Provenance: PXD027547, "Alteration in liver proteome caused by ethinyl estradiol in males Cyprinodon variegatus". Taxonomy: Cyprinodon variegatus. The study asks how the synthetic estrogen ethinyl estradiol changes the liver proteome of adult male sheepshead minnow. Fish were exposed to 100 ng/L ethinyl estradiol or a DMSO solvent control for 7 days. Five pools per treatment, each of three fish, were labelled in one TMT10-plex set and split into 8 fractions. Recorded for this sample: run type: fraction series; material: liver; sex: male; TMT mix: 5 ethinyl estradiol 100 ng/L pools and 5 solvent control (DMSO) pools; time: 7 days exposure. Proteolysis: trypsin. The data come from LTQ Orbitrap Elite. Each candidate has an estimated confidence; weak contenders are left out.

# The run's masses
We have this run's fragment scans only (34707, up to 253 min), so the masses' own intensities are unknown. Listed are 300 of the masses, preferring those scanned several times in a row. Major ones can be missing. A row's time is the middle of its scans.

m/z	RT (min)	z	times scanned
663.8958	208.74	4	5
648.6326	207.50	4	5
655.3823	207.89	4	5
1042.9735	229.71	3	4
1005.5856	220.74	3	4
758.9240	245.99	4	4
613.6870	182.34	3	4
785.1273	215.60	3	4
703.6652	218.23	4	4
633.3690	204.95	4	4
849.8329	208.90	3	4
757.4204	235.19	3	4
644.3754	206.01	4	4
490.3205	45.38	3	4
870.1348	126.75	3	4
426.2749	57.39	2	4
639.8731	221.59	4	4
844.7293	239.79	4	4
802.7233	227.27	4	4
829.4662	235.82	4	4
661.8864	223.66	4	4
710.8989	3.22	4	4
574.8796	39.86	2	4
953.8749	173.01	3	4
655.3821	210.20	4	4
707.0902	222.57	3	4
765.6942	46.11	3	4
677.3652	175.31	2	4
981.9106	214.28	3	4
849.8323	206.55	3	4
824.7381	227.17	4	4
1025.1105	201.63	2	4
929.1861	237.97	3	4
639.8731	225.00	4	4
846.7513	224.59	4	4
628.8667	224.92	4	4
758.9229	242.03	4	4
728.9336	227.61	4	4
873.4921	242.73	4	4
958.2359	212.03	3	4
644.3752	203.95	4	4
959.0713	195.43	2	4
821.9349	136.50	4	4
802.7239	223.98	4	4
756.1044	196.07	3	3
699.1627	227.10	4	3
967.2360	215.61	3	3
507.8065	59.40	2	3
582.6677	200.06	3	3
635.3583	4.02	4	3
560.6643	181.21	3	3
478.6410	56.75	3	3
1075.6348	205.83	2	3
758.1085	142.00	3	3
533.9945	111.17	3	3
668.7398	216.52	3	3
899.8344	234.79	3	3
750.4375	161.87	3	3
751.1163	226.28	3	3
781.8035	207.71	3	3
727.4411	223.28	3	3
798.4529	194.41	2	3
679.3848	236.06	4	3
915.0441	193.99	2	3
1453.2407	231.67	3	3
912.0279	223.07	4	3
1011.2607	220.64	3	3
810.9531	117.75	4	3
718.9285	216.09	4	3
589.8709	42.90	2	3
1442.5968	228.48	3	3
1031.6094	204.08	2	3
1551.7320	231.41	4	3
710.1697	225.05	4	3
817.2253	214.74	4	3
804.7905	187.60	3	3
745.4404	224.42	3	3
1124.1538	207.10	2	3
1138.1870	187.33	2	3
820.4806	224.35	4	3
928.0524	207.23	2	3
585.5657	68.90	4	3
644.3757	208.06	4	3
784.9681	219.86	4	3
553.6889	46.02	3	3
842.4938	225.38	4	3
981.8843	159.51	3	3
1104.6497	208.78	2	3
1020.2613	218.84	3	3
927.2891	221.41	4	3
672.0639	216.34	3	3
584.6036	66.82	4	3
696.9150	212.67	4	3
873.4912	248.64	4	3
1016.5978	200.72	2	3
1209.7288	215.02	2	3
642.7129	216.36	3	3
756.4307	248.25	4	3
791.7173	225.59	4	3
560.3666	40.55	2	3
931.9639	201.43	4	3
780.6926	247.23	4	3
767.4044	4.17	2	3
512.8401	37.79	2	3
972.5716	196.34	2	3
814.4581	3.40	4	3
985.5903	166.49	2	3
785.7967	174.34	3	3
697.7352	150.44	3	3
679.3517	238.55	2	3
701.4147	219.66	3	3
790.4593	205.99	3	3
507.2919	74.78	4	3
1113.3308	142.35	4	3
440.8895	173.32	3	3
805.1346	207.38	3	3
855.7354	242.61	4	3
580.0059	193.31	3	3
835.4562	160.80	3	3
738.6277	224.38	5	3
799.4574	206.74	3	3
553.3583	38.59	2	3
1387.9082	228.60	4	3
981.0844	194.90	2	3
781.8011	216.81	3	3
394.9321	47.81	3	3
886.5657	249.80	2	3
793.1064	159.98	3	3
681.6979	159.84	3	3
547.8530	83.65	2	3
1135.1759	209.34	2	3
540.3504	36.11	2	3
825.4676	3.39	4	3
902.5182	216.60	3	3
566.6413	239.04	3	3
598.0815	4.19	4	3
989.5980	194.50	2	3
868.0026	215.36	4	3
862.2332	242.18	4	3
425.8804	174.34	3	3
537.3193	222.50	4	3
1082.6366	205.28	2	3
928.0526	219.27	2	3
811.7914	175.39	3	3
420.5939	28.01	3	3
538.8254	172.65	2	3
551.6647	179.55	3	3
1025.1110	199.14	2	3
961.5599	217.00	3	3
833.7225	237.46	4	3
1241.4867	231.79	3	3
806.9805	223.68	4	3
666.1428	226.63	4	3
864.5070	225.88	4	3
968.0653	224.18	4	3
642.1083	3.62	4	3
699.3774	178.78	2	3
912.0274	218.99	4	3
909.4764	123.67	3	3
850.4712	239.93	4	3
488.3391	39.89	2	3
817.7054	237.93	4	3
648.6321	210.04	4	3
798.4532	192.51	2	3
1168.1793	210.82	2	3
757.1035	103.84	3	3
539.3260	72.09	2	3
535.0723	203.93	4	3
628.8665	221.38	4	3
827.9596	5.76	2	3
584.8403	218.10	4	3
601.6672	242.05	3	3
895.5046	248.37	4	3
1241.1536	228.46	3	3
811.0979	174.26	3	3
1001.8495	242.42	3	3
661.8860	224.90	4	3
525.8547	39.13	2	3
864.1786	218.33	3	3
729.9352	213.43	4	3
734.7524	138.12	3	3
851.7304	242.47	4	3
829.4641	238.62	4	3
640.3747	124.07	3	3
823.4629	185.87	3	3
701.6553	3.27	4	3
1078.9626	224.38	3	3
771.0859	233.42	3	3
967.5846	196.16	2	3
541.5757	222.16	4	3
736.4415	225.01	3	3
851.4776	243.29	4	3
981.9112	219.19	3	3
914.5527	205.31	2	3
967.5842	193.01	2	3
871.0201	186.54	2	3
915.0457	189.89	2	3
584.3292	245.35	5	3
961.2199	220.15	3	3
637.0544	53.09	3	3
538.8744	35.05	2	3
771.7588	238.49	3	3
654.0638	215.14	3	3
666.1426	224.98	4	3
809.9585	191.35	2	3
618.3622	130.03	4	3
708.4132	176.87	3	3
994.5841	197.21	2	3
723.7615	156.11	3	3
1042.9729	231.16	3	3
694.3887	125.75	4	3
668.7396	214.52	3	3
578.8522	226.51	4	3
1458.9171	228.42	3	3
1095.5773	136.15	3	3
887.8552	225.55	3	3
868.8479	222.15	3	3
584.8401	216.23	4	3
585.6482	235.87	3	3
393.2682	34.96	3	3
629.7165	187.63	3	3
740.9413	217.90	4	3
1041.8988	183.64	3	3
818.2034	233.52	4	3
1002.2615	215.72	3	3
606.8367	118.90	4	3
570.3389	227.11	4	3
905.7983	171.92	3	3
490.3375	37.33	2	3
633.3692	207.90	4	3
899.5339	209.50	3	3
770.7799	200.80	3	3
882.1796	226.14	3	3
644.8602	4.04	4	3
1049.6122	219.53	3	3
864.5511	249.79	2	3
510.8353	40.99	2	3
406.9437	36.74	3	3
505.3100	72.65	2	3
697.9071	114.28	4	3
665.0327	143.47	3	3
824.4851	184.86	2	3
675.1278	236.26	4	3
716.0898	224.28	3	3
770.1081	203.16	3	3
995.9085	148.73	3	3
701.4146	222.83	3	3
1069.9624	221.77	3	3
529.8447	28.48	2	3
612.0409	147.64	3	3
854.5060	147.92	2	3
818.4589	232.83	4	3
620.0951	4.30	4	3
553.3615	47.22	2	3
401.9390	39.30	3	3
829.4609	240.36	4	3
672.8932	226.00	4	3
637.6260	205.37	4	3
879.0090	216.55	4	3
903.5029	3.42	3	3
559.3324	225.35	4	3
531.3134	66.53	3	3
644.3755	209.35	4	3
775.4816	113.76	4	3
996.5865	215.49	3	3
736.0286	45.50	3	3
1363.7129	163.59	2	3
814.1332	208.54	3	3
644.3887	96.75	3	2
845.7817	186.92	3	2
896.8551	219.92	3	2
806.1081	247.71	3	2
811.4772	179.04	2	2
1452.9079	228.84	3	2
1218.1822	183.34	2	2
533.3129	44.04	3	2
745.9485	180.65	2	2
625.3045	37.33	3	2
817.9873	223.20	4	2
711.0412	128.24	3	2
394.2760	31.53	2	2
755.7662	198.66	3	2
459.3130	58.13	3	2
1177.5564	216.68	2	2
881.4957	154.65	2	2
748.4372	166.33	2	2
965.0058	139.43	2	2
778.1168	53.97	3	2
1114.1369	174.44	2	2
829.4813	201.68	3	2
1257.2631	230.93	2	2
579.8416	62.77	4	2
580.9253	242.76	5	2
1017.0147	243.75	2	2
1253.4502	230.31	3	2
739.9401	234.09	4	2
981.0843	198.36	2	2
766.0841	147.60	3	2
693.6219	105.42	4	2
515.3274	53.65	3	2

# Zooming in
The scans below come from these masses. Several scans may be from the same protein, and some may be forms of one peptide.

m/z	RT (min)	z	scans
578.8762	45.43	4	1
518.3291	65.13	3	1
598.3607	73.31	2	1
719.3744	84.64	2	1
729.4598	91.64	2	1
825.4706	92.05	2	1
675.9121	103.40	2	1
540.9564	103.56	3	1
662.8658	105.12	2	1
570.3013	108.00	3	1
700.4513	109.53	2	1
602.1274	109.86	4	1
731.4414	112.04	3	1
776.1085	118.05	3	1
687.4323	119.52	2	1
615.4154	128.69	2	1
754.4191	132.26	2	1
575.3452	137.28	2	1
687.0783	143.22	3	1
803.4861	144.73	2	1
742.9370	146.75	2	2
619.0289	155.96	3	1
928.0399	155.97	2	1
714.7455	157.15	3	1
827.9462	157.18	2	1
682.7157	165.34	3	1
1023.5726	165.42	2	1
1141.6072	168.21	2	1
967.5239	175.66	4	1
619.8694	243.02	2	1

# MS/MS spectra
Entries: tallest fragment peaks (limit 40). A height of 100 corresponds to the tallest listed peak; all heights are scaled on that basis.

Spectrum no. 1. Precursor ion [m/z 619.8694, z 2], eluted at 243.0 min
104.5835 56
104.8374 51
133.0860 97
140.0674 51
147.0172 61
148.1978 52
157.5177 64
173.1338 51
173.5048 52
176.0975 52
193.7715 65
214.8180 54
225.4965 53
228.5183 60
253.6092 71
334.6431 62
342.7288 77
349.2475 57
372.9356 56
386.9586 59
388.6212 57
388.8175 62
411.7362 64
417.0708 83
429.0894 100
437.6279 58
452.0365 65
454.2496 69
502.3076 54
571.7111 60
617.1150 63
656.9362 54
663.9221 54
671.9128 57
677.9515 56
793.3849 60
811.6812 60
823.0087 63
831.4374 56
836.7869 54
Top hit: not identified

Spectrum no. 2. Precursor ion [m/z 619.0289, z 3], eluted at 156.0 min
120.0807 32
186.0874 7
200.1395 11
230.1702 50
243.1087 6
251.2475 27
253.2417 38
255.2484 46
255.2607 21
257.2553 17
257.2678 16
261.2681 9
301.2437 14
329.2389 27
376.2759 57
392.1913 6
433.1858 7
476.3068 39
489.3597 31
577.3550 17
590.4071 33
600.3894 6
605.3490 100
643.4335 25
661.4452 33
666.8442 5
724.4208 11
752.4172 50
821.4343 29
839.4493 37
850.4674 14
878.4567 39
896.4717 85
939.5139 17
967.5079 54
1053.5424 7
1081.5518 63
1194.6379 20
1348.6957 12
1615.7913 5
Top hit: (+229.16)-VFEFSGANLATLK(+229.16)
Reliability: 0.99
Not ruled out: none found
Source protein: Thioredoxin (A0A3Q2D297)
Marked peaks:
- b3, 605.3490
- b6, 896.4717
- b8, 1081.5518
- y1, 376.2759
- b7, 967.5079
- b4, 752.4172
- whole tag, 230.1702
- b2, 476.3068
- b6-H2O, 878.4567
- b5, 839.4493
- y3, 590.4071
- y4, 661.4452
- imm(F), 120.0807
- y2, 489.3597
- b5-H2O, 821.4343
- b1, 329.2389
- y4-H2O, 643.4335
- b9, 1194.6379
- a3, 577.3550
- a7, 939.5139
- a1, 301.2437
- a4, 724.4208
- int. AN, 186.0874
- int. GAN, 243.1087

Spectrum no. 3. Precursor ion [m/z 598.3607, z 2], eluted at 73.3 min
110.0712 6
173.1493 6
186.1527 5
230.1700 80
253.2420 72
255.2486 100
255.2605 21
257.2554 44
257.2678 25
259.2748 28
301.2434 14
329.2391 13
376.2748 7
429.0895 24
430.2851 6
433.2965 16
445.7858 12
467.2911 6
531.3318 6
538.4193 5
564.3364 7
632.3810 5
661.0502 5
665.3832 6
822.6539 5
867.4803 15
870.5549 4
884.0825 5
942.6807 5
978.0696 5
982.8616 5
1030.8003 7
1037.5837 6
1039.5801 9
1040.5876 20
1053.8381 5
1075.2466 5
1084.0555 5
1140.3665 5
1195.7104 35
Top hit: (+229.16)-VTTTMGK(+229.16)
Reliability: 0.90
Not ruled out: none found
Source protein: 60S ribosomal protein L27 (A0A3Q2D2Q8)
Marked peaks:
- whole tag, 230.1700
- p, 1195.7104
- y2, 433.2965
- y6, 867.4803
- a1, 301.2434
- b1, 329.2391
- y3, 564.3364
- y1, 376.2748
- y4, 665.3832
- b3, 531.3318
- b2, 430.2851
- b4, 632.3810

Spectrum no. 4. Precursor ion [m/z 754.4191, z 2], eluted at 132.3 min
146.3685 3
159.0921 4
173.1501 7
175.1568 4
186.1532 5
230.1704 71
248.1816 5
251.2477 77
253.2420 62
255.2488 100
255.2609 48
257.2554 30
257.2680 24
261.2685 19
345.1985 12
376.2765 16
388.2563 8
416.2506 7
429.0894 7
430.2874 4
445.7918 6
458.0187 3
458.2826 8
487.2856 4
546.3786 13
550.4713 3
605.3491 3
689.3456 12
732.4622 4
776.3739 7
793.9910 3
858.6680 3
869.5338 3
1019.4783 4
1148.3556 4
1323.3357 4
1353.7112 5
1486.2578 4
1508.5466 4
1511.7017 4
Top hit: (+229.16)-WASDSWGLK(+229.16)
Reliability: 0.90
Not ruled out: none found
Source protein: Calmegin (A0A3Q2C6G2)
Marked peaks:
- whole tag, 230.1704
- y1, 376.2765
- y3, 546.3786
- b4, 689.3456
- a1, 388.2563
- b5, 776.3739
- b1, 416.2506
- b2, 487.2856
- b7, 1019.4783
- y4, 732.4622
- imm(W), 159.0921

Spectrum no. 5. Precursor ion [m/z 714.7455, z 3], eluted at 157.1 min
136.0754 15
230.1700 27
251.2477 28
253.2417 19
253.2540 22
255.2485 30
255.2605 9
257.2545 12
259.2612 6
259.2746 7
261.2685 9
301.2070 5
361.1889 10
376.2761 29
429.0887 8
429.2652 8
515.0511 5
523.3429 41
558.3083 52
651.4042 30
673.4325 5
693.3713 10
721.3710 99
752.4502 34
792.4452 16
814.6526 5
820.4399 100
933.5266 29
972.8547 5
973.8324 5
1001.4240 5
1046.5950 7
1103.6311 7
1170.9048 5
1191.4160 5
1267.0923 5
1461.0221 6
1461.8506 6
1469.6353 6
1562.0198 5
Top hit: (+229.16)-AQEYVILGSSLTQFK(+229.16)
Reliability: 0.99
Not ruled out: none found
Source protein: Collagen, type VI, alpha 1 (A0A3Q2E7W9)
Marked peaks:
- b5, 820.4399
- b4, 721.3710
- b3, 558.3083
- y2, 523.3429
- y4, 752.4502
- y3, 651.4042
- b6, 933.5266
- y1, 376.2761
- whole tag, 230.1700
- a5, 792.4452
- imm(Y), 136.0754
- b2, 429.2652
- b8, 1103.6311
- b1, 301.2070

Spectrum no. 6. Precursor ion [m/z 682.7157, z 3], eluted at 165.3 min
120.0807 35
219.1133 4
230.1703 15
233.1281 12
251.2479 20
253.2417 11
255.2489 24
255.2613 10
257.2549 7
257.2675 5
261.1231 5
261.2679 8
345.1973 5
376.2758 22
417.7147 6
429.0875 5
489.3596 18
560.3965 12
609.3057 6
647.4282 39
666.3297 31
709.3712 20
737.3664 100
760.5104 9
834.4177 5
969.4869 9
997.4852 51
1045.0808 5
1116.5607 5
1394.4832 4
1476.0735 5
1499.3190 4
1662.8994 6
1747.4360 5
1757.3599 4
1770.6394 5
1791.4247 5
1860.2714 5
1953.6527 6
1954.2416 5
Top hit: (+229.16)-DYTGAPYFAAISALK(+229.16)
Reliability: 0.99
Not ruled out: none found
Source protein: ATP-dependent (S)-NAD(P)H-hydrate dehydratase (A0A3Q2D6V7)
Marked peaks:
- b5, 737.3664
- b7, 997.4852
- y4, 647.4282
- imm(F), 120.0807
- b4, 666.3297
- y1, 376.2758
- a5, 709.3712
- y2, 489.3596
- whole tag, 230.1703
- y3, 560.3965
- int. PY-CO, 233.1281
- a7, 969.4869
- y5, 760.5104
- b3, 609.3057
- b1, 345.1973
- int. PY, 261.1231
- b6, 834.4177
- int. FA, 219.1133

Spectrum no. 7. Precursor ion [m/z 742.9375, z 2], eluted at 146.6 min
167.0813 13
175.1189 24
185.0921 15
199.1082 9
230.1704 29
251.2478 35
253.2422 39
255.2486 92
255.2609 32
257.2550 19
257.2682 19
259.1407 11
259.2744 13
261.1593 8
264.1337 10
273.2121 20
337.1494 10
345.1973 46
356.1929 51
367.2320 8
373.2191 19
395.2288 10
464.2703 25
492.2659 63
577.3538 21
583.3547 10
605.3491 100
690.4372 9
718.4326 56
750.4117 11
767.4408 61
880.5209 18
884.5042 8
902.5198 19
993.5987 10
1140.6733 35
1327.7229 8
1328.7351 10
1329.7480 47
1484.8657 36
Top hit: (+229.16)-DFLIPSPLPTR
Reliability: 0.99
Not ruled out: none found
Source protein: Calcium regulated heat stable protein 1 (A0A3Q2CHJ9)
Marked peaks:
- b3, 605.3491
- b2, 492.2659
- y7, 767.4408
- b4, 718.4326
- y3-NH3, 356.1929
- b1, 345.1973
- p, 1484.8657
- y10, 1140.6733
- whole tag, 230.1704
- a2, 464.2703
- y1, 175.1189
- a3, 577.3538
- y3, 373.2191
- b6, 902.5198
- y8, 880.5209
- int. PS, 185.0921
- int. PS-H2O, 167.0813
- y2-NH3, 259.1407
- y7-NH3, 750.4117
- int. IPSP, 395.2288
- y5, 583.3547
- int. PT, 199.1082
- a4, 690.4372
- b6-H2O, 884.5042
- int. FL, 261.1593

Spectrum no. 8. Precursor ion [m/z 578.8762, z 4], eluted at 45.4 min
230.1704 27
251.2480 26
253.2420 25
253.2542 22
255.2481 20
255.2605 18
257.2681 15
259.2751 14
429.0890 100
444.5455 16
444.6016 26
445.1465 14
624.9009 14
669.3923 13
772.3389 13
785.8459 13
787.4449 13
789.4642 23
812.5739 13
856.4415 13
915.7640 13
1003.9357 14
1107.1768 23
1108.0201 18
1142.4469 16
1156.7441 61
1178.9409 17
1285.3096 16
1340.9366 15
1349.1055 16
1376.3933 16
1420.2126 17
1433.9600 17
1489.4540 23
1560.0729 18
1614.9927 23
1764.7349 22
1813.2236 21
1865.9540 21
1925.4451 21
Top hit: no confident match

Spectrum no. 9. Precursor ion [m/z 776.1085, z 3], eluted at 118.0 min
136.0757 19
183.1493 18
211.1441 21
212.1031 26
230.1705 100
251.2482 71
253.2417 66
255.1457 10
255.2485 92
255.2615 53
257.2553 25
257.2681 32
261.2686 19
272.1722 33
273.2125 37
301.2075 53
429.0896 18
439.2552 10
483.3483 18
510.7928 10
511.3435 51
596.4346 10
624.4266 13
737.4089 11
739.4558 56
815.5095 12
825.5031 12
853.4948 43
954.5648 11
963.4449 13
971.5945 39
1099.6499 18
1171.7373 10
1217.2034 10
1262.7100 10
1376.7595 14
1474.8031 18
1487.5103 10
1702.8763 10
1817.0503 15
Top hit: (+229.16)-APLIDNPNYQGVWK(+229.16)PR
Reliability: 0.99
Not ruled out: none found
Source protein: Calmegin (A0A3Q2C6G2)
Marked peaks:
- whole tag, 230.1705
- b5, 739.4558
- b1, 301.2075
- b3, 511.3435
- b6, 853.4948
- y6, 971.5945
- a1, 273.2125
- y2, 272.1722
- int. NP, 212.1031
- int. PL, 211.1441
- imm(Y), 136.0757
- a3, 483.3483
- int. PL-CO, 183.1493
- y7, 1099.6499
- y9, 1376.7595
- b4, 624.4266
- y4, 815.5095
- a6, 825.5031
- y10^2+, 737.4089
- y6-NH3, 954.5648
- y12, 1702.8763
- y8, 1262.7100
- y2-NH3, 255.1457
- int. PLID, 439.2552
- a4, 596.4346

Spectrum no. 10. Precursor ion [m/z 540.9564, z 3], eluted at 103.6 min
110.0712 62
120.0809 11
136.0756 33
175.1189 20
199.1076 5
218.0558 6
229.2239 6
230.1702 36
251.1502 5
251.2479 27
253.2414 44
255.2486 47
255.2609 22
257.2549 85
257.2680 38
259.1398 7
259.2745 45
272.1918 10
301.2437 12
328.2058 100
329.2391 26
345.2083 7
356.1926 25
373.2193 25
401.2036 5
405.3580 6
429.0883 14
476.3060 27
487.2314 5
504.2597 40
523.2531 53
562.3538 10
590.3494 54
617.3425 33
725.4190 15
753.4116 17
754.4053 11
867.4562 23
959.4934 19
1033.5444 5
Top hit: (+229.16)-VFNYNHLMPTR
Reliability: 0.99
Not ruled out: none found
Source protein: 60S ribosomal protein L27 (A0A3Q2D2Q8)
Marked peaks:
- imm(H), 110.0712
- b3, 590.3494
- y4, 504.2597
- whole tag, 230.1702
- imm(Y), 136.0756
- y5, 617.3425
- b2, 476.3060
- b1, 329.2391
- y3-NH3, 356.1926
- y3, 373.2193
- b5, 867.4562
- y1, 175.1189
- b4, 753.4116
- a4, 725.4190
- a1, 301.2437
- imm(F), 120.0809
- y6, 754.4053
- a3, 562.3538
- y2-NH3, 259.1398
- y4-NH3, 487.2314
- int. HL, 251.1502
- int. PT, 199.1076

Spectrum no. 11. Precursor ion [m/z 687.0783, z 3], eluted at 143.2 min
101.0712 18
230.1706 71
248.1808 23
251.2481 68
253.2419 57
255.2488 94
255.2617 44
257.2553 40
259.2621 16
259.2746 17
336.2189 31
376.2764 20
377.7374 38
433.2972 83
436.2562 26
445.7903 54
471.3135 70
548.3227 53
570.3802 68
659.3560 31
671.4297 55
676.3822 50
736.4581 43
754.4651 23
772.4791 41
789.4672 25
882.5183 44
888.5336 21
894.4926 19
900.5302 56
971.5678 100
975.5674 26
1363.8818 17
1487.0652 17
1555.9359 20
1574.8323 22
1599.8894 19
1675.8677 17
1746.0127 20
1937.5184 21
Top hit: (+229.16)-LQVTTQAISVLQDGK(+229.16)
Reliability: 0.99
Not ruled out: none found
Source protein: Inter-alpha-trypsin inhibitor heavy chain H3 (A0A3Q2E4T2)
Marked peaks:
- b7, 971.5678
- y2, 433.2972
- whole tag, 230.1706
- b2, 471.3135
- b3, 570.3802
- b6, 900.5302
- b4, 671.4297
- y3, 548.3227
- y4, 676.3822
- b6-H2O, 882.5183
- b5, 772.4791
- y4-NH3, 659.3560
- y6-NH3^2+, 436.2562
- y7, 975.5674
- y5, 789.4672
- b5-H2O, 754.4651
- y6, 888.5336
- y1, 376.2764
- imm(Q), 101.0712

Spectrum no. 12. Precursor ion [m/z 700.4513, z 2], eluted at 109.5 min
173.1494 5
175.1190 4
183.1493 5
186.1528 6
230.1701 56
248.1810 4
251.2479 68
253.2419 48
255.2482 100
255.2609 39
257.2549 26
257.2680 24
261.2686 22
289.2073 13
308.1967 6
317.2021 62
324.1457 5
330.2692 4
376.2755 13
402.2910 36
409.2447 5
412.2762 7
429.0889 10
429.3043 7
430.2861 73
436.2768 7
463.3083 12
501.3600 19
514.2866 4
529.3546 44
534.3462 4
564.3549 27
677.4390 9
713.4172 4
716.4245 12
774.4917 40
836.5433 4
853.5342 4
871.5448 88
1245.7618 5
Top hit: (+229.16)-SIVPPLTSK(+229.16)
Reliability: 0.99
Not ruled out: none found
Source protein: ATP-dependent (S)-NAD(P)H-hydrate dehydratase (A0A3Q2D6V7)
Marked peaks:
- y6, 871.5448
- b2, 430.2861
- b1, 317.2021
- whole tag, 230.1701
- b3, 529.3546
- y5, 774.4917
- a2, 402.2910
- y3, 564.3549
- a3, 501.3600
- y1, 376.2755
- a1, 289.2073
- y2, 463.3083
- y4, 677.4390
- y6^2+, 436.2768
- b2-H2O, 412.2762
- int. PPL, 308.1967
- int. PPLT, 409.2447
- y6-H2O, 853.5342
- b6, 836.5433

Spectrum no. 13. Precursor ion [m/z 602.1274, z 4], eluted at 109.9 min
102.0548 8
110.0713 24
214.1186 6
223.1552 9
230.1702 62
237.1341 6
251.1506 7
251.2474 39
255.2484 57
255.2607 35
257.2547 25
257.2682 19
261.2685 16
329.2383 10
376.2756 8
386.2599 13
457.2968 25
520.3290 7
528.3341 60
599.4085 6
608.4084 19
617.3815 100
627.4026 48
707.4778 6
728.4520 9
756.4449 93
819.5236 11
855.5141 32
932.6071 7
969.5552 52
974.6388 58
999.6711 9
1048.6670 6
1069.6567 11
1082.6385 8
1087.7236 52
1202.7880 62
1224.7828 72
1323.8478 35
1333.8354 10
Top hit: (+229.16)-VQAVEVNIVHLK(+229.16)PGSK(+229.16)
Reliability: 0.99
Not ruled out: none found
Source protein: Calcium regulated heat stable protein 1 (A0A3Q2CHJ9)
Marked peaks:
- y4, 617.3815
- b5, 756.4449
- y7, 1224.7828
- whole tag, 230.1702
- b3, 528.3341
- y5, 974.6388
- y6, 1087.7236
- b7, 969.5552
- b4, 627.4026
- y8, 1323.8478
- b6, 855.5141
- b2, 457.2968
- imm(H), 110.0713
- int. HLK(+229.16), 608.4084
- b1, 329.2383
- a5, 728.4520
- y2-H2O^2+, 223.1552
- imm(E), 102.0548
- y1, 376.2756
- b8, 1082.6385
- y3, 520.3290
- int. HL, 251.1506
- int. VH, 237.1341
- int. VN, 214.1186
- int. VHLK(+229.16), 707.4778
- a4, 599.4085

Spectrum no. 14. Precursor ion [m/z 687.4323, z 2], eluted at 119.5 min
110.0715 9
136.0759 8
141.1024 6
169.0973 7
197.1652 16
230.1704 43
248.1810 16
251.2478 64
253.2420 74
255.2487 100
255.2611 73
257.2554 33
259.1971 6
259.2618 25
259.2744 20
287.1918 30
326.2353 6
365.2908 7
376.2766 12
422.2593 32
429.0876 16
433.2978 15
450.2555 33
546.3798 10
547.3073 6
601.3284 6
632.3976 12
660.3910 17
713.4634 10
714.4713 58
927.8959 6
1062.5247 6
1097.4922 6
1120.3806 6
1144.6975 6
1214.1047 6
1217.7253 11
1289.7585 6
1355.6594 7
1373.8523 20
Top hit: (+229.16)-GYPLPALGK(+229.16)
Reliability: 0.99
Not ruled out: none found
Source protein: Bactericidal permeability-increasing protein (A0A3Q2C8H6)
Marked peaks:
- y5, 714.4713
- whole tag, 230.1704
- b2, 450.2555
- a2, 422.2593
- b1, 287.1918
- p, 1373.8523
- b4, 660.3910
- y2, 433.2978
- a4, 632.3976
- y1, 376.2766
- y3, 546.3798
- imm(Y), 136.0759
- b3, 547.3073
- a1, 259.1971

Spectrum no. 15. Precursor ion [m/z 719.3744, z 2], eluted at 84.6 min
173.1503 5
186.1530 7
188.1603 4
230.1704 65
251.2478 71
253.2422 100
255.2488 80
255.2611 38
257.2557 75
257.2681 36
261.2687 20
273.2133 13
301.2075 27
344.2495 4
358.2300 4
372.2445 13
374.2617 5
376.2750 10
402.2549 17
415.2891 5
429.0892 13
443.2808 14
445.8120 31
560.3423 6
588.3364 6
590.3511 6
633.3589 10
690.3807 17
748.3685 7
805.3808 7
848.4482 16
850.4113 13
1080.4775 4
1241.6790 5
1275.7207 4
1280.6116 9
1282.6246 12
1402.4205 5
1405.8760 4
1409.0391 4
Top hit: (+229.16)-ATWC(+57.02)GPC(+57.02)K(+229.16)
Reliability: 0.99
Not ruled out: none found
Source protein: Thioredoxin (A0A3Q2D297)
Marked peaks:
- whole tag, 230.1704
- b1, 301.2075
- b2, 402.2549
- y4, 690.3807
- a1, 273.2133
- y5, 850.4113
- y3, 633.3589
- y1, 376.2750
- b4, 748.3685
- b5, 805.3808
- a3, 560.3423
- b3, 588.3364
- a2, 374.2617

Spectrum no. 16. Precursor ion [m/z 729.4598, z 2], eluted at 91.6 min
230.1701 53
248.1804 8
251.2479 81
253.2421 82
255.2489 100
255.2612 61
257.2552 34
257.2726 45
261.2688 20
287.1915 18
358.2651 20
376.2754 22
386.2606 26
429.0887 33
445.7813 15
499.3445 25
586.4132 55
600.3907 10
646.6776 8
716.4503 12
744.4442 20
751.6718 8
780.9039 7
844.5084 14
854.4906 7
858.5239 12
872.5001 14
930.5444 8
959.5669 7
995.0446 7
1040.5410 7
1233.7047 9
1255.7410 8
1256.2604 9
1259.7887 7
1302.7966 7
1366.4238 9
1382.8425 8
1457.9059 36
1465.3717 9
Top hit: (+229.16)-GVLTGSQPIK(+229.16)
Reliability: 0.99
Not ruled out: none found
Source protein: Myosin, light chain kinase 5 (A0A3Q2G792)
Marked peaks:
- y3, 586.4132
- whole tag, 230.1701
- p, 1457.9059
- b2, 386.2606
- b3, 499.3445
- y1, 376.2754
- b6, 744.4442
- a2, 358.2651
- b1, 287.1915
- b7, 872.5001
- a7, 844.5084
- a6, 716.4503
- y6, 858.5239
- b4, 600.3907
- y7, 959.5669
- b7-H2O, 854.4906

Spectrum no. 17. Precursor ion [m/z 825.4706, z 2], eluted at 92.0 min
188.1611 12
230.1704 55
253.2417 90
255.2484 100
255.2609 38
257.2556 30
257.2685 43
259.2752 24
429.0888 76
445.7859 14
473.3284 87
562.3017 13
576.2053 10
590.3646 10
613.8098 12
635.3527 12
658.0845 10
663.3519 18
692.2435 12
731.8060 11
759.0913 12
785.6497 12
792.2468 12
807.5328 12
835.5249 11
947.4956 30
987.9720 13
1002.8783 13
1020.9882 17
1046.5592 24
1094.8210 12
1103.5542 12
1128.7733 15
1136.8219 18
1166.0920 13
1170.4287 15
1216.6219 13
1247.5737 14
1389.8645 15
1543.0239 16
Top hit: (+229.16)-GSTSTLGGGVMPK(+229.16)
Reliability: 0.90
Not ruled out: none found
Source protein: Protein disulfide-isomerase A6 (A0A3Q2C8E9)
Marked peaks:
- y2, 473.3284
- whole tag, 230.1704
- b9, 947.4956
- b10, 1046.5592
- b5, 663.3519
- b4, 562.3017
- a5, 635.3527

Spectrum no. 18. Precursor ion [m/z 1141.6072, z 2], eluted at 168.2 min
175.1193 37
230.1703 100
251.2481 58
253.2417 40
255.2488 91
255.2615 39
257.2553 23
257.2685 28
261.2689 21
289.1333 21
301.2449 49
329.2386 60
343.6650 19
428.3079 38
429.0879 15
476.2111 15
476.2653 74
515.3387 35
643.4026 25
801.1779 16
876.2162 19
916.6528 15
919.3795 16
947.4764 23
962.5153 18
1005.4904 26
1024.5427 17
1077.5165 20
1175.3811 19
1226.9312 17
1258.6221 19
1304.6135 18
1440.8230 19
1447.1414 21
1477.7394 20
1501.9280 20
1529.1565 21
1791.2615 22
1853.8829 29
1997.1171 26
Top hit: (+229.16)-VVSQYSSLLAPMSVDAVMR
Reliability: 0.90
Not ruled out: none found
Source protein: T-complex protein 1 subunit delta (A0A3Q2D650)
Marked peaks:
- whole tag, 230.1703
- y4, 476.2653
- b1, 329.2386
- a1, 301.2449
- b2, 428.3079
- y1, 175.1193
- b3, 515.3387
- y9, 1005.4904
- b4, 643.4026
- y2-NH3, 289.1333
- b7-H2O, 962.5153

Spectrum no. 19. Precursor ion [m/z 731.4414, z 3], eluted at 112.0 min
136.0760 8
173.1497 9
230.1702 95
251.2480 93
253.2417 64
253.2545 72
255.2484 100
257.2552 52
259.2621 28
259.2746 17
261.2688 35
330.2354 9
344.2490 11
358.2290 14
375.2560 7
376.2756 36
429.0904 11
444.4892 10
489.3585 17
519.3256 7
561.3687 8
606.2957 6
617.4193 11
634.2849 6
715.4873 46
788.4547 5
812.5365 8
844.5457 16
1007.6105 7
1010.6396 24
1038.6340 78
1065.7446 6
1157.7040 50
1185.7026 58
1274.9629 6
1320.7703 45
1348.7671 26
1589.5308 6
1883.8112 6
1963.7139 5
Top hit: (+229.16)-QK(+229.16)PPEFYINQIK(+229.16)
Reliability: 0.99
Not ruled out: none found
Source protein: Collagen, type VI, alpha 1 (A0A3Q2E7W9)
Marked peaks:
- whole tag, 230.1702
- b5, 1038.6340
- b6, 1185.7026
- a6, 1157.7040
- b2, 715.4873
- a7, 1320.7703
- y1, 376.2756
- b7, 1348.7671
- a5, 1010.6396
- y2, 489.3585
- y5, 844.5457
- b1, 358.2290
- y3, 617.4193
- a1, 330.2354
- imm(Y), 136.0760
- b3, 812.5365
- y6, 1007.6105
- int. PPEFY, 634.2849
- b9^2+, 788.4547

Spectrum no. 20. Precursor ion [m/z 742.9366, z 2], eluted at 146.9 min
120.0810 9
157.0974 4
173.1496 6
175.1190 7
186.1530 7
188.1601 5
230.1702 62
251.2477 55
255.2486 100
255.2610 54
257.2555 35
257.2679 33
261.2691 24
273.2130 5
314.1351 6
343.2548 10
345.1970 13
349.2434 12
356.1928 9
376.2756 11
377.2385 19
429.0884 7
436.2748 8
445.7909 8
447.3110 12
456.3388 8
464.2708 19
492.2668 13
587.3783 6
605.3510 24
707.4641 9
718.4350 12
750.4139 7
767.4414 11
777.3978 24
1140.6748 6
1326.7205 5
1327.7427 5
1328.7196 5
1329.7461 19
The same precursor as scan 7 and at about the same time. The peaks in common include scan 7's b1, b2, b3, b4, y1, y7 and y10.
Top hit: (+229.16)-DFLIPSPLPTR
Reliability: 0.99
Not ruled out: none found
Source protein: Calcium regulated heat stable protein 1 (A0A3Q2CHJ9)
Marked peaks:
- whole tag, 230.1702
- b3, 605.3510
- a2, 464.2708
- b1, 345.1970
- b2, 492.2668
- b4, 718.4350
- y7, 767.4414
- y3-NH3, 356.1928
- imm(F), 120.0810
- y7-NH3, 750.4139
- y1, 175.1190
- y10, 1140.6748

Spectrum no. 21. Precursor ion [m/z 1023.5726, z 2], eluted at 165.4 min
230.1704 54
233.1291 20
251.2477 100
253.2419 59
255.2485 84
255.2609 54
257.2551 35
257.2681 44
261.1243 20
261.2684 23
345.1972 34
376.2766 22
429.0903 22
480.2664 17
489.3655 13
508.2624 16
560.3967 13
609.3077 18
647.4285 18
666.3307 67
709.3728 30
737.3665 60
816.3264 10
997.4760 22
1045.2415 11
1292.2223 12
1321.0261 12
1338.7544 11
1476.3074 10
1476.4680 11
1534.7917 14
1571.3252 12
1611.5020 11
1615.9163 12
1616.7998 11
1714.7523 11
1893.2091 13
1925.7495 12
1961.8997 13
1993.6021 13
The same neutral mass as scan 6, in a different charge state and at about the same time. The peaks in common include that scan's b1, b3, b4, b5, b7, y1, y3 and y4.
Top hit: (+229.16)-DYTGAPYFAAISALK(+229.16)
Reliability: 0.99
Not ruled out: none found
Source protein: ATP-dependent (S)-NAD(P)H-hydrate dehydratase (A0A3Q2D6V7)
Marked peaks:
- b4, 666.3307
- b5, 737.3665
- whole tag, 230.1704
- b1, 345.1972
- a5, 709.3728
- b7, 997.4760
- y1, 376.2766
- y4, 647.4285
- b3, 609.3077
- a2, 480.2664
- b2, 508.2624
- y3, 560.3967

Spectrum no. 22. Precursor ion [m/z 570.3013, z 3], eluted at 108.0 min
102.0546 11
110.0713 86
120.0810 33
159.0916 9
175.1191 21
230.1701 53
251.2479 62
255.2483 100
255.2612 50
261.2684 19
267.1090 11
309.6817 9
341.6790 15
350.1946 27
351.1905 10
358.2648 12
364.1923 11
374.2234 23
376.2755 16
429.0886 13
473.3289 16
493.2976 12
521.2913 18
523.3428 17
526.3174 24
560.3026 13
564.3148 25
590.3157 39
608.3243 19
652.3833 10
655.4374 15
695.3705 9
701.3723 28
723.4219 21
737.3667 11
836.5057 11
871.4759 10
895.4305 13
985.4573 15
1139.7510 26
Top hit: (+229.16)-GSFSETGIHEFLR
Reliability: 0.99
Not ruled out: none found
Source protein: Protein disulfide-isomerase A6 (A0A3Q2C8E9)
Marked peaks:
- imm(H), 110.0713
- whole tag, 230.1701
- b4-H2O, 590.3157
- imm(F), 120.0810
- y5, 701.3723
- y4, 564.3148
- b2, 374.2234
- y1, 175.1191
- b4, 608.3243
- b3, 521.2913
- b7, 895.4305
- a3, 493.2976
- imm(E), 102.0546
- b5, 737.3667
- y7, 871.4759
- y5^2+, 351.1905

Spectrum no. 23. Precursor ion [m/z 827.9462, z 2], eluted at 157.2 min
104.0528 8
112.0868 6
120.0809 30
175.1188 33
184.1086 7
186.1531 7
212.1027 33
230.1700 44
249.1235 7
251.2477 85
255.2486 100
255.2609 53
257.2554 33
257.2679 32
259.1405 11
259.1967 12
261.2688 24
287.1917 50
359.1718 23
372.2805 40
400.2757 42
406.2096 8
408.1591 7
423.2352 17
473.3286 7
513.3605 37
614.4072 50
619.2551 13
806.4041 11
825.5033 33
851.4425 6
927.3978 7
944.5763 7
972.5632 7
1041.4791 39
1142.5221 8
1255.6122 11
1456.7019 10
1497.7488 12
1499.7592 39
Top hit: (+229.16)-GILTPNFMEFTR
Reliability: 0.99
Not ruled out: none found
Source protein: ATP-dependent (S)-NAD(P)H-hydrate dehydratase (A0A3Q2D6V7)
Marked peaks:
- b1, 287.1917
- b4, 614.4072
- whole tag, 230.1700
- b2, 400.2757
- a2, 372.2805
- y8, 1041.4791
- b3, 513.3605
- int. PN, 212.1027
- b6, 825.5033
- y1, 175.1188
- imm(F), 120.0809
- int. PNF, 359.1718
- y3, 423.2352
- int. PNFME, 619.2551
- a1, 259.1967
- y10, 1255.6122
- y2-NH3, 259.1405
- y3-NH3, 406.2096
- imm(M), 104.0528
- y9, 1142.5221
- int. FME, 408.1591
- y7-NH3, 927.3978
- a7, 944.5763
- int. PN-CO, 184.1086
- b7, 972.5632
- int. FT, 249.1235
- imm(R-NH3), 112.0868

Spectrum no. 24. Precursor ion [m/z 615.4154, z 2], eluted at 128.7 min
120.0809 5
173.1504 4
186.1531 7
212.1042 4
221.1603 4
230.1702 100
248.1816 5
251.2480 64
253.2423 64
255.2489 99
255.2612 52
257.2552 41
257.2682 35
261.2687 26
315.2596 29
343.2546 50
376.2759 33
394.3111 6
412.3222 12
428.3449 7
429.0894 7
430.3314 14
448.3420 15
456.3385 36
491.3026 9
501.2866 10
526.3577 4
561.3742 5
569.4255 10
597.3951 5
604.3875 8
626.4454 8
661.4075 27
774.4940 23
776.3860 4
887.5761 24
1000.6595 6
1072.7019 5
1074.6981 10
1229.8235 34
Top hit: (+229.16)-IIIGLDK(+229.16)
Reliability: 0.95
Not ruled out: none found
Source protein: Nuclear cap-binding protein subunit 2 (A0A3Q2CXK0)
Marked peaks:
- whole tag, 230.1702
- b1, 343.2546
- b2, 456.3385
- p, 1229.8235
- y1, 376.2759
- a1, 315.2596
- y4, 661.4075
- y6, 887.5761
- y5, 774.4940
- b3, 569.4255
- y2, 491.3026
- y3, 604.3875
- b4, 626.4454
- a2, 428.3449

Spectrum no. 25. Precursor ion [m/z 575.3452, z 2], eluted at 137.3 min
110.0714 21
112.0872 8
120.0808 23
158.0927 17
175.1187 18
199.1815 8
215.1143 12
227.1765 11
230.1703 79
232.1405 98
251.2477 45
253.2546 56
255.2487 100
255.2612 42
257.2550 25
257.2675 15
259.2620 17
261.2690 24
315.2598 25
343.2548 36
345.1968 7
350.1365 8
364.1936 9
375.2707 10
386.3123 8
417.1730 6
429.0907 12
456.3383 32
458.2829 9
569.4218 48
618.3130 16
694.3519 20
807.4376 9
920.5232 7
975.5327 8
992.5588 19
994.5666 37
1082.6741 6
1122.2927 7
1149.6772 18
Top hit: (+229.16)-LLLFSDGR
Reliability: 0.98
Not ruled out: none found
Source protein: Collagen, type VI, alpha 1 (A0A3Q2E7W9)
Marked peaks:
- y2, 232.1405
- whole tag, 230.1703
- b3, 569.4218
- b1, 343.2548
- b2, 456.3383
- a1, 315.2598
- imm(F), 120.0808
- y6, 694.3519
- p, 1149.6772
- y1, 175.1187
- y1-NH3, 158.0927
- y2-NH3, 215.1143
- y7, 807.4376
- int. FSD, 350.1365
- imm(R-NH3), 112.0872
- y4-NH3, 417.1730

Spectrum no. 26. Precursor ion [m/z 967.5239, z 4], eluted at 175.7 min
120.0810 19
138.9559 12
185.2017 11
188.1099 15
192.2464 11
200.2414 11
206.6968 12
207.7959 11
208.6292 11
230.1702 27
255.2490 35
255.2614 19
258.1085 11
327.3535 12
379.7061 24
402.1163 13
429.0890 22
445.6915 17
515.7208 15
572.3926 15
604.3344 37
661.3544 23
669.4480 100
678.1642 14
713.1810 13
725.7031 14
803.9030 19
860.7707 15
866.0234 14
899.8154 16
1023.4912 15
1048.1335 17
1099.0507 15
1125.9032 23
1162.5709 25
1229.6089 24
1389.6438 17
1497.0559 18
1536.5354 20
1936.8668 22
Top hit: (+229.16)-GSMVGPFQEAAFALPISSMDK(+229.16)PVYTDPPVK(+229.16)
Reliability: 0.60
Not ruled out: none found
Source protein: Peptidyl-prolyl cis-trans isomerase (A0A3Q2CZ22), if the peptide is right
Marked peaks:
- y4, 669.4480
- b4, 604.3344
- whole tag, 230.1702
- b9, 1162.5709
- b5, 661.3544
- imm(F), 120.0810
- y3, 572.3926

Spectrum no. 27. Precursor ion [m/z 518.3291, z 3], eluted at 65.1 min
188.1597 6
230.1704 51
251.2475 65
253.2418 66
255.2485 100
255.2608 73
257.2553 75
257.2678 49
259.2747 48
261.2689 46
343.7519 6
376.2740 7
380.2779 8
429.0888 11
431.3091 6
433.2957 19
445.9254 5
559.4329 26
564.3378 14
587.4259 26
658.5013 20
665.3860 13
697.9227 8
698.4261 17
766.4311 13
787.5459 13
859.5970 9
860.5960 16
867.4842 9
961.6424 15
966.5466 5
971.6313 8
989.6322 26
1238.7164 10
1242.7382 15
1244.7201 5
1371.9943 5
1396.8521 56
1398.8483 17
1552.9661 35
Compared with scan 3, the neutral mass is about 357.26 Da heavier. Shared peaks include that scan's y1, y2, y3, y4 and y6. Shifted by that mass: that scan's b2 to 787.5459 (b3 here), b4 to 989.6322 (b5 here).
Top hit: (+229.16)-K(+229.16)VTTTMGK(+229.16)
Reliability: 0.99
Not ruled out: none found
Source protein: 60S ribosomal protein L27 (A0A3Q2D2Q8)
Marked peaks:
- whole tag, 230.1704
- p, 1552.9661
- a1, 559.4329
- b1, 587.4259
- b5, 989.6322
- a2, 658.5013
- y2, 433.2957
- a5, 961.6424
- y3, 564.3378
- b3, 787.5459
- y4, 665.3860
- y5, 766.4311
- y6, 867.4842
- b5-H2O, 971.6313
- y1, 376.2740
- b2^2+, 343.7519
- y7, 966.5466

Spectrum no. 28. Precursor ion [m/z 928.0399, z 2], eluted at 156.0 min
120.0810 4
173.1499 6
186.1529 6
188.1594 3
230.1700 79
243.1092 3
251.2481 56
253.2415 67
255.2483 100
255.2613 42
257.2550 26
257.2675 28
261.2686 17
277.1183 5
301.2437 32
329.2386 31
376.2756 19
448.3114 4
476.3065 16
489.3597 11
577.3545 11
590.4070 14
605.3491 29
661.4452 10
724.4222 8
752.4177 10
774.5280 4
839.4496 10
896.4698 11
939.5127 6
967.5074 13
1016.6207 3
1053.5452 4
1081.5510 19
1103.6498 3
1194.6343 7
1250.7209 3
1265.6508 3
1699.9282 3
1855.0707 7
Same neutral mass as scan 2, at another charge and at about the same time. Shared peaks include scan 2's b6, b7, b8, b9, y1, y2, y3 and y4.
Top hit: (+229.16)-VFEFSGANLATLK(+229.16)
Reliability: 0.99
Not ruled out: none found
Source protein: Thioredoxin (A0A3Q2D297)
Marked peaks:
- whole tag, 230.1700
- a1, 301.2437
- b1, 329.2386
- b3, 605.3491
- y1, 376.2756
- b8, 1081.5510
- b2, 476.3065
- y3, 590.4070
- b7, 967.5074
- a3, 577.3545
- b6, 896.4698
- y2, 489.3597
- b4, 752.4177
- y4, 661.4452
- b5, 839.4496
- a4, 724.4222
- b9, 1194.6343
- p, 1855.0707
- a7, 939.5127
- imm(F), 120.0810
- a2, 448.3114
- y5, 774.5280
- y10, 1250.7209
- y8, 1016.6207
- int. GAN, 243.1092

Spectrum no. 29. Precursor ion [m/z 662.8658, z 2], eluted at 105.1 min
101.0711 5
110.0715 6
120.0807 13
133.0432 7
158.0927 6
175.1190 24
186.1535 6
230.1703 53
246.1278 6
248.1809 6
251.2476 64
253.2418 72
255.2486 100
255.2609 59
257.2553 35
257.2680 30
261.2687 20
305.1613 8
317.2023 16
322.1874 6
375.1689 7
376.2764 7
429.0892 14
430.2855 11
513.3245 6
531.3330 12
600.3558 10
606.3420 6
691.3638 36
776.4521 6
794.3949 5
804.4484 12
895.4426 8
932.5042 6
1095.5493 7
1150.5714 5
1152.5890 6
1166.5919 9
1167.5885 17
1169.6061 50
Top hit: (+229.16)-SITC(+57.02)IQAFR
Reliability: 0.99
Not ruled out: none found
Source protein: X-ray repair cross-complementing protein 5 (A0A3Q2G236)
Marked peaks:
- whole tag, 230.1703
- b4, 691.3638
- y1, 175.1190
- b1, 317.2023
- imm(F), 120.0807
- b3, 531.3330
- b5, 804.4484
- b2, 430.2855
- y2-NH3, 305.1613
- y7, 895.4426
- int. ITC(+57.02), 375.1689
- imm(C(cam)), 133.0432
- y2, 322.1874
- y1-NH3, 158.0927
- a5, 776.4521
- b6, 932.5042
- b3-H2O, 513.3245
- imm(Q), 101.0711
- y6, 794.3949

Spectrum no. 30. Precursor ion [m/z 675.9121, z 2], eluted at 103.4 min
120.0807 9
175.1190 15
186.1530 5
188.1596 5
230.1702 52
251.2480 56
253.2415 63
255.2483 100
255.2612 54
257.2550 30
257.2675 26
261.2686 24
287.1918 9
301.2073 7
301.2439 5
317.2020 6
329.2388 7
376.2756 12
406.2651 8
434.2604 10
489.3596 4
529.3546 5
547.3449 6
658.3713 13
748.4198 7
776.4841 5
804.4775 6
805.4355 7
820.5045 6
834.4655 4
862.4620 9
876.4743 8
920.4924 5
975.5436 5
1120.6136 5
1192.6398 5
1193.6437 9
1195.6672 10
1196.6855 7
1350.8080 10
Top hit: (+229.16)-GFLSNNIK(+229.16)
Reliability: 0.90
Not ruled out: none found
Source protein: phospholipid-hydroperoxide glutathione peroxidase (A0A3Q2DD15)
Marked peaks:
- whole tag, 230.1702
- y1, 376.2756
- p, 1350.8080
- b2, 434.2604
- b1, 287.1918
- imm(F), 120.0807
- b6, 862.4620
- a2, 406.2651
- b5, 748.4198
- b3, 547.3449
- y5, 804.4775
- b7, 975.5436
- a6, 834.4655
- y2, 489.3596
Further peaks fit a co-eluting peptide: (+229.16)-SIGNGFAVTVR (2+), giving y1 175.1190, b5 658.3713, b6 805.4355, b7 876.4743, y9 920.4924

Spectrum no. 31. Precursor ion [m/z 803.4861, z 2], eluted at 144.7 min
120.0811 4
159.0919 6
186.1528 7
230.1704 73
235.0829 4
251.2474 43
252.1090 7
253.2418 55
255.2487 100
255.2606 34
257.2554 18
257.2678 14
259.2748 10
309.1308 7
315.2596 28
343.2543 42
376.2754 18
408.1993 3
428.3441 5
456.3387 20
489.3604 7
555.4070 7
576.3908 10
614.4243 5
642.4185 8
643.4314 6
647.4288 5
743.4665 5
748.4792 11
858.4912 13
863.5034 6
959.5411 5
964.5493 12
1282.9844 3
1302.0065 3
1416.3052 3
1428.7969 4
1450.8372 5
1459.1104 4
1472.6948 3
Top hit: (+229.16)-LLWTDTASLK(+229.16)
Reliability: 0.99
Not ruled out: none found
Source protein: Inter-alpha-trypsin inhibitor heavy chain H3 (A0A3Q2E4T2)
Marked peaks:
- whole tag, 230.1704
- b1, 343.2543
- a1, 315.2596
- b2, 456.3387
- y1, 376.2754
- b5, 858.4912
- y7, 964.5493
- y5, 748.4792
- y3, 576.3908
- b3, 642.4185
- y2, 489.3604
- y6, 863.5034
- imm(W), 159.0919
- a3, 614.4243
- y4, 647.4288
- b6, 959.5411
- a2, 428.3441
- b4, 743.4665

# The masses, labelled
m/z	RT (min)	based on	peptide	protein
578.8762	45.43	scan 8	unassigned	-
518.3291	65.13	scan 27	(+229.16)-K(+229.16)VTTTMGK(+229.16)	60S ribosomal protein L27 (A0A3Q2D2Q8)
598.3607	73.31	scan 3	(+229.16)-VTTTMGK(+229.16)	60S ribosomal protein L27 (A0A3Q2D2Q8)
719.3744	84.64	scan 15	(+229.16)-ATWC(+57.02)GPC(+57.02)K(+229.16)	Thioredoxin (A0A3Q2D297)
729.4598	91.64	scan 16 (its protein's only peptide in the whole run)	(+229.16)-GVLTGSQPIK(+229.16)	Myosin, light chain kinase 5 (A0A3Q2G792) (rests on one peptide)
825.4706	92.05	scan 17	(+229.16)-GSTSTLGGGVMPK(+229.16)	Protein disulfide-isomerase A6 (A0A3Q2C8E9)
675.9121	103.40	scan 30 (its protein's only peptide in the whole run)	(+229.16)-GFLSNNIK(+229.16)	phospholipid-hydroperoxide glutathione peroxidase (A0A3Q2DD15) (rests on one peptide)
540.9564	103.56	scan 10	(+229.16)-VFNYNHLMPTR	60S ribosomal protein L27 (A0A3Q2D2Q8)
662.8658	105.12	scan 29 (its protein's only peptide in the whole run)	(+229.16)-SITC(+57.02)IQAFR	X-ray repair cross-complementing protein 5 (A0A3Q2G236) (rests on one peptide)
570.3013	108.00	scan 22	(+229.16)-GSFSETGIHEFLR	Protein disulfide-isomerase A6 (A0A3Q2C8E9)
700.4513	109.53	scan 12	(+229.16)-SIVPPLTSK(+229.16)	ATP-dependent (S)-NAD(P)H-hydrate dehydratase (A0A3Q2D6V7)
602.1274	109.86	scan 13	(+229.16)-VQAVEVNIVHLK(+229.16)PGSK(+229.16)	Calcium regulated heat stable protein 1 (A0A3Q2CHJ9)
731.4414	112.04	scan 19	(+229.16)-QK(+229.16)PPEFYINQIK(+229.16)	Collagen, type VI, alpha 1 (A0A3Q2E7W9)
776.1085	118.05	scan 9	(+229.16)-APLIDNPNYQGVWK(+229.16)PR	Calmegin (A0A3Q2C6G2)
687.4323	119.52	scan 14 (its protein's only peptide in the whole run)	(+229.16)-GYPLPALGK(+229.16)	Bactericidal permeability-increasing protein (A0A3Q2C8H6) (rests on one peptide)
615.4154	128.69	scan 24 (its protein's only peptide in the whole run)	(+229.16)-IIIGLDK(+229.16)	Nuclear cap-binding protein subunit 2 (A0A3Q2CXK0) (rests on one peptide)
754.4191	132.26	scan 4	(+229.16)-WASDSWGLK(+229.16)	Calmegin (A0A3Q2C6G2)
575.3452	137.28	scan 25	(+229.16)-LLLFSDGR	Collagen, type VI, alpha 1 (A0A3Q2E7W9)
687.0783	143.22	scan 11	(+229.16)-LQVTTQAISVLQDGK(+229.16)	Inter-alpha-trypsin inhibitor heavy chain H3 (A0A3Q2E4T2)
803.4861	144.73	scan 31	(+229.16)-LLWTDTASLK(+229.16)	Inter-alpha-trypsin inhibitor heavy chain H3 (A0A3Q2E4T2)
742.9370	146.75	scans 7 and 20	(+229.16)-DFLIPSPLPTR	Calcium regulated heat stable protein 1 (A0A3Q2CHJ9)
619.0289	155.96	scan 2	(+229.16)-VFEFSGANLATLK(+229.16)	Thioredoxin (A0A3Q2D297)
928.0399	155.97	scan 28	(+229.16)-VFEFSGANLATLK(+229.16)	Thioredoxin (A0A3Q2D297)
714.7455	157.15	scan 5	(+229.16)-AQEYVILGSSLTQFK(+229.16)	Collagen, type VI, alpha 1 (A0A3Q2E7W9)
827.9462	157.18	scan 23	(+229.16)-GILTPNFMEFTR	ATP-dependent (S)-NAD(P)H-hydrate dehydratase (A0A3Q2D6V7)
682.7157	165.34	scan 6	(+229.16)-DYTGAPYFAAISALK(+229.16)	ATP-dependent (S)-NAD(P)H-hydrate dehydratase (A0A3Q2D6V7)
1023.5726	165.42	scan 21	(+229.16)-DYTGAPYFAAISALK(+229.16)	ATP-dependent (S)-NAD(P)H-hydrate dehydratase (A0A3Q2D6V7)
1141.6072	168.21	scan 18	(+229.16)-VVSQYSSLLAPMSVDAVMR	T-complex protein 1 subunit delta (A0A3Q2D650)
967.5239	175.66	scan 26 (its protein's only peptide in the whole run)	(+229.16)-GSMVGPFQEAAFALPISSMDK(+229.16)PVYTDPPVK(+229.16) (uncertain)	Peptidyl-prolyl cis-trans isomerase (A0A3Q2CZ22), if the peptide is right (rests on one peptide)
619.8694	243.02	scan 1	unassigned	-

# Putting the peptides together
- Scans 2, 15 and 28: 2 peptides of Thioredoxin (A0A3Q2D297). These scans cover residues 29-36 and 88-100 of its 107 residues.
- Scans 3, 10 and 27: 3 peptides of 60S ribosomal protein L27 (A0A3Q2D2Q8). These scans cover residues 52-59 and 74-84 of its 136 residues.
- Scans 4 and 9: 2 peptides of Calmegin (A0A3Q2C6G2). These scans cover residues 413-428 and 478-486 of its 650 residues.
- Scans 5, 19 and 25: 3 peptides of Collagen, type VI, alpha 1 (A0A3Q2E7W9). These scans cover residues 30-41, 600-614 and 857-864 of its 944 residues.
- Scans 6, 12, 21 and 23: 3 peptides of ATP-dependent (S)-NAD(P)H-hydrate dehydratase (A0A3Q2D6V7). These scans cover residues 353-361, 378-392 and 495-506 of its 642 residues.
- Scans 7, 13 and 20: 2 peptides of Calcium regulated heat stable protein 1 (A0A3Q2CHJ9). These scans cover residues 51-61 and 136-151 of its 162 residues.
- Scans 11 and 31: 2 peptides of Inter-alpha-trypsin inhibitor heavy chain H3 (A0A3Q2E4T2). These scans cover residues 752-766 and 770-779 of its 922 residues.
- Scans 17 and 22: 2 peptides of Protein disulfide-isomerase A6 (A0A3Q2C8E9). These scans cover residues 373-385 and 392-404 of its 440 residues.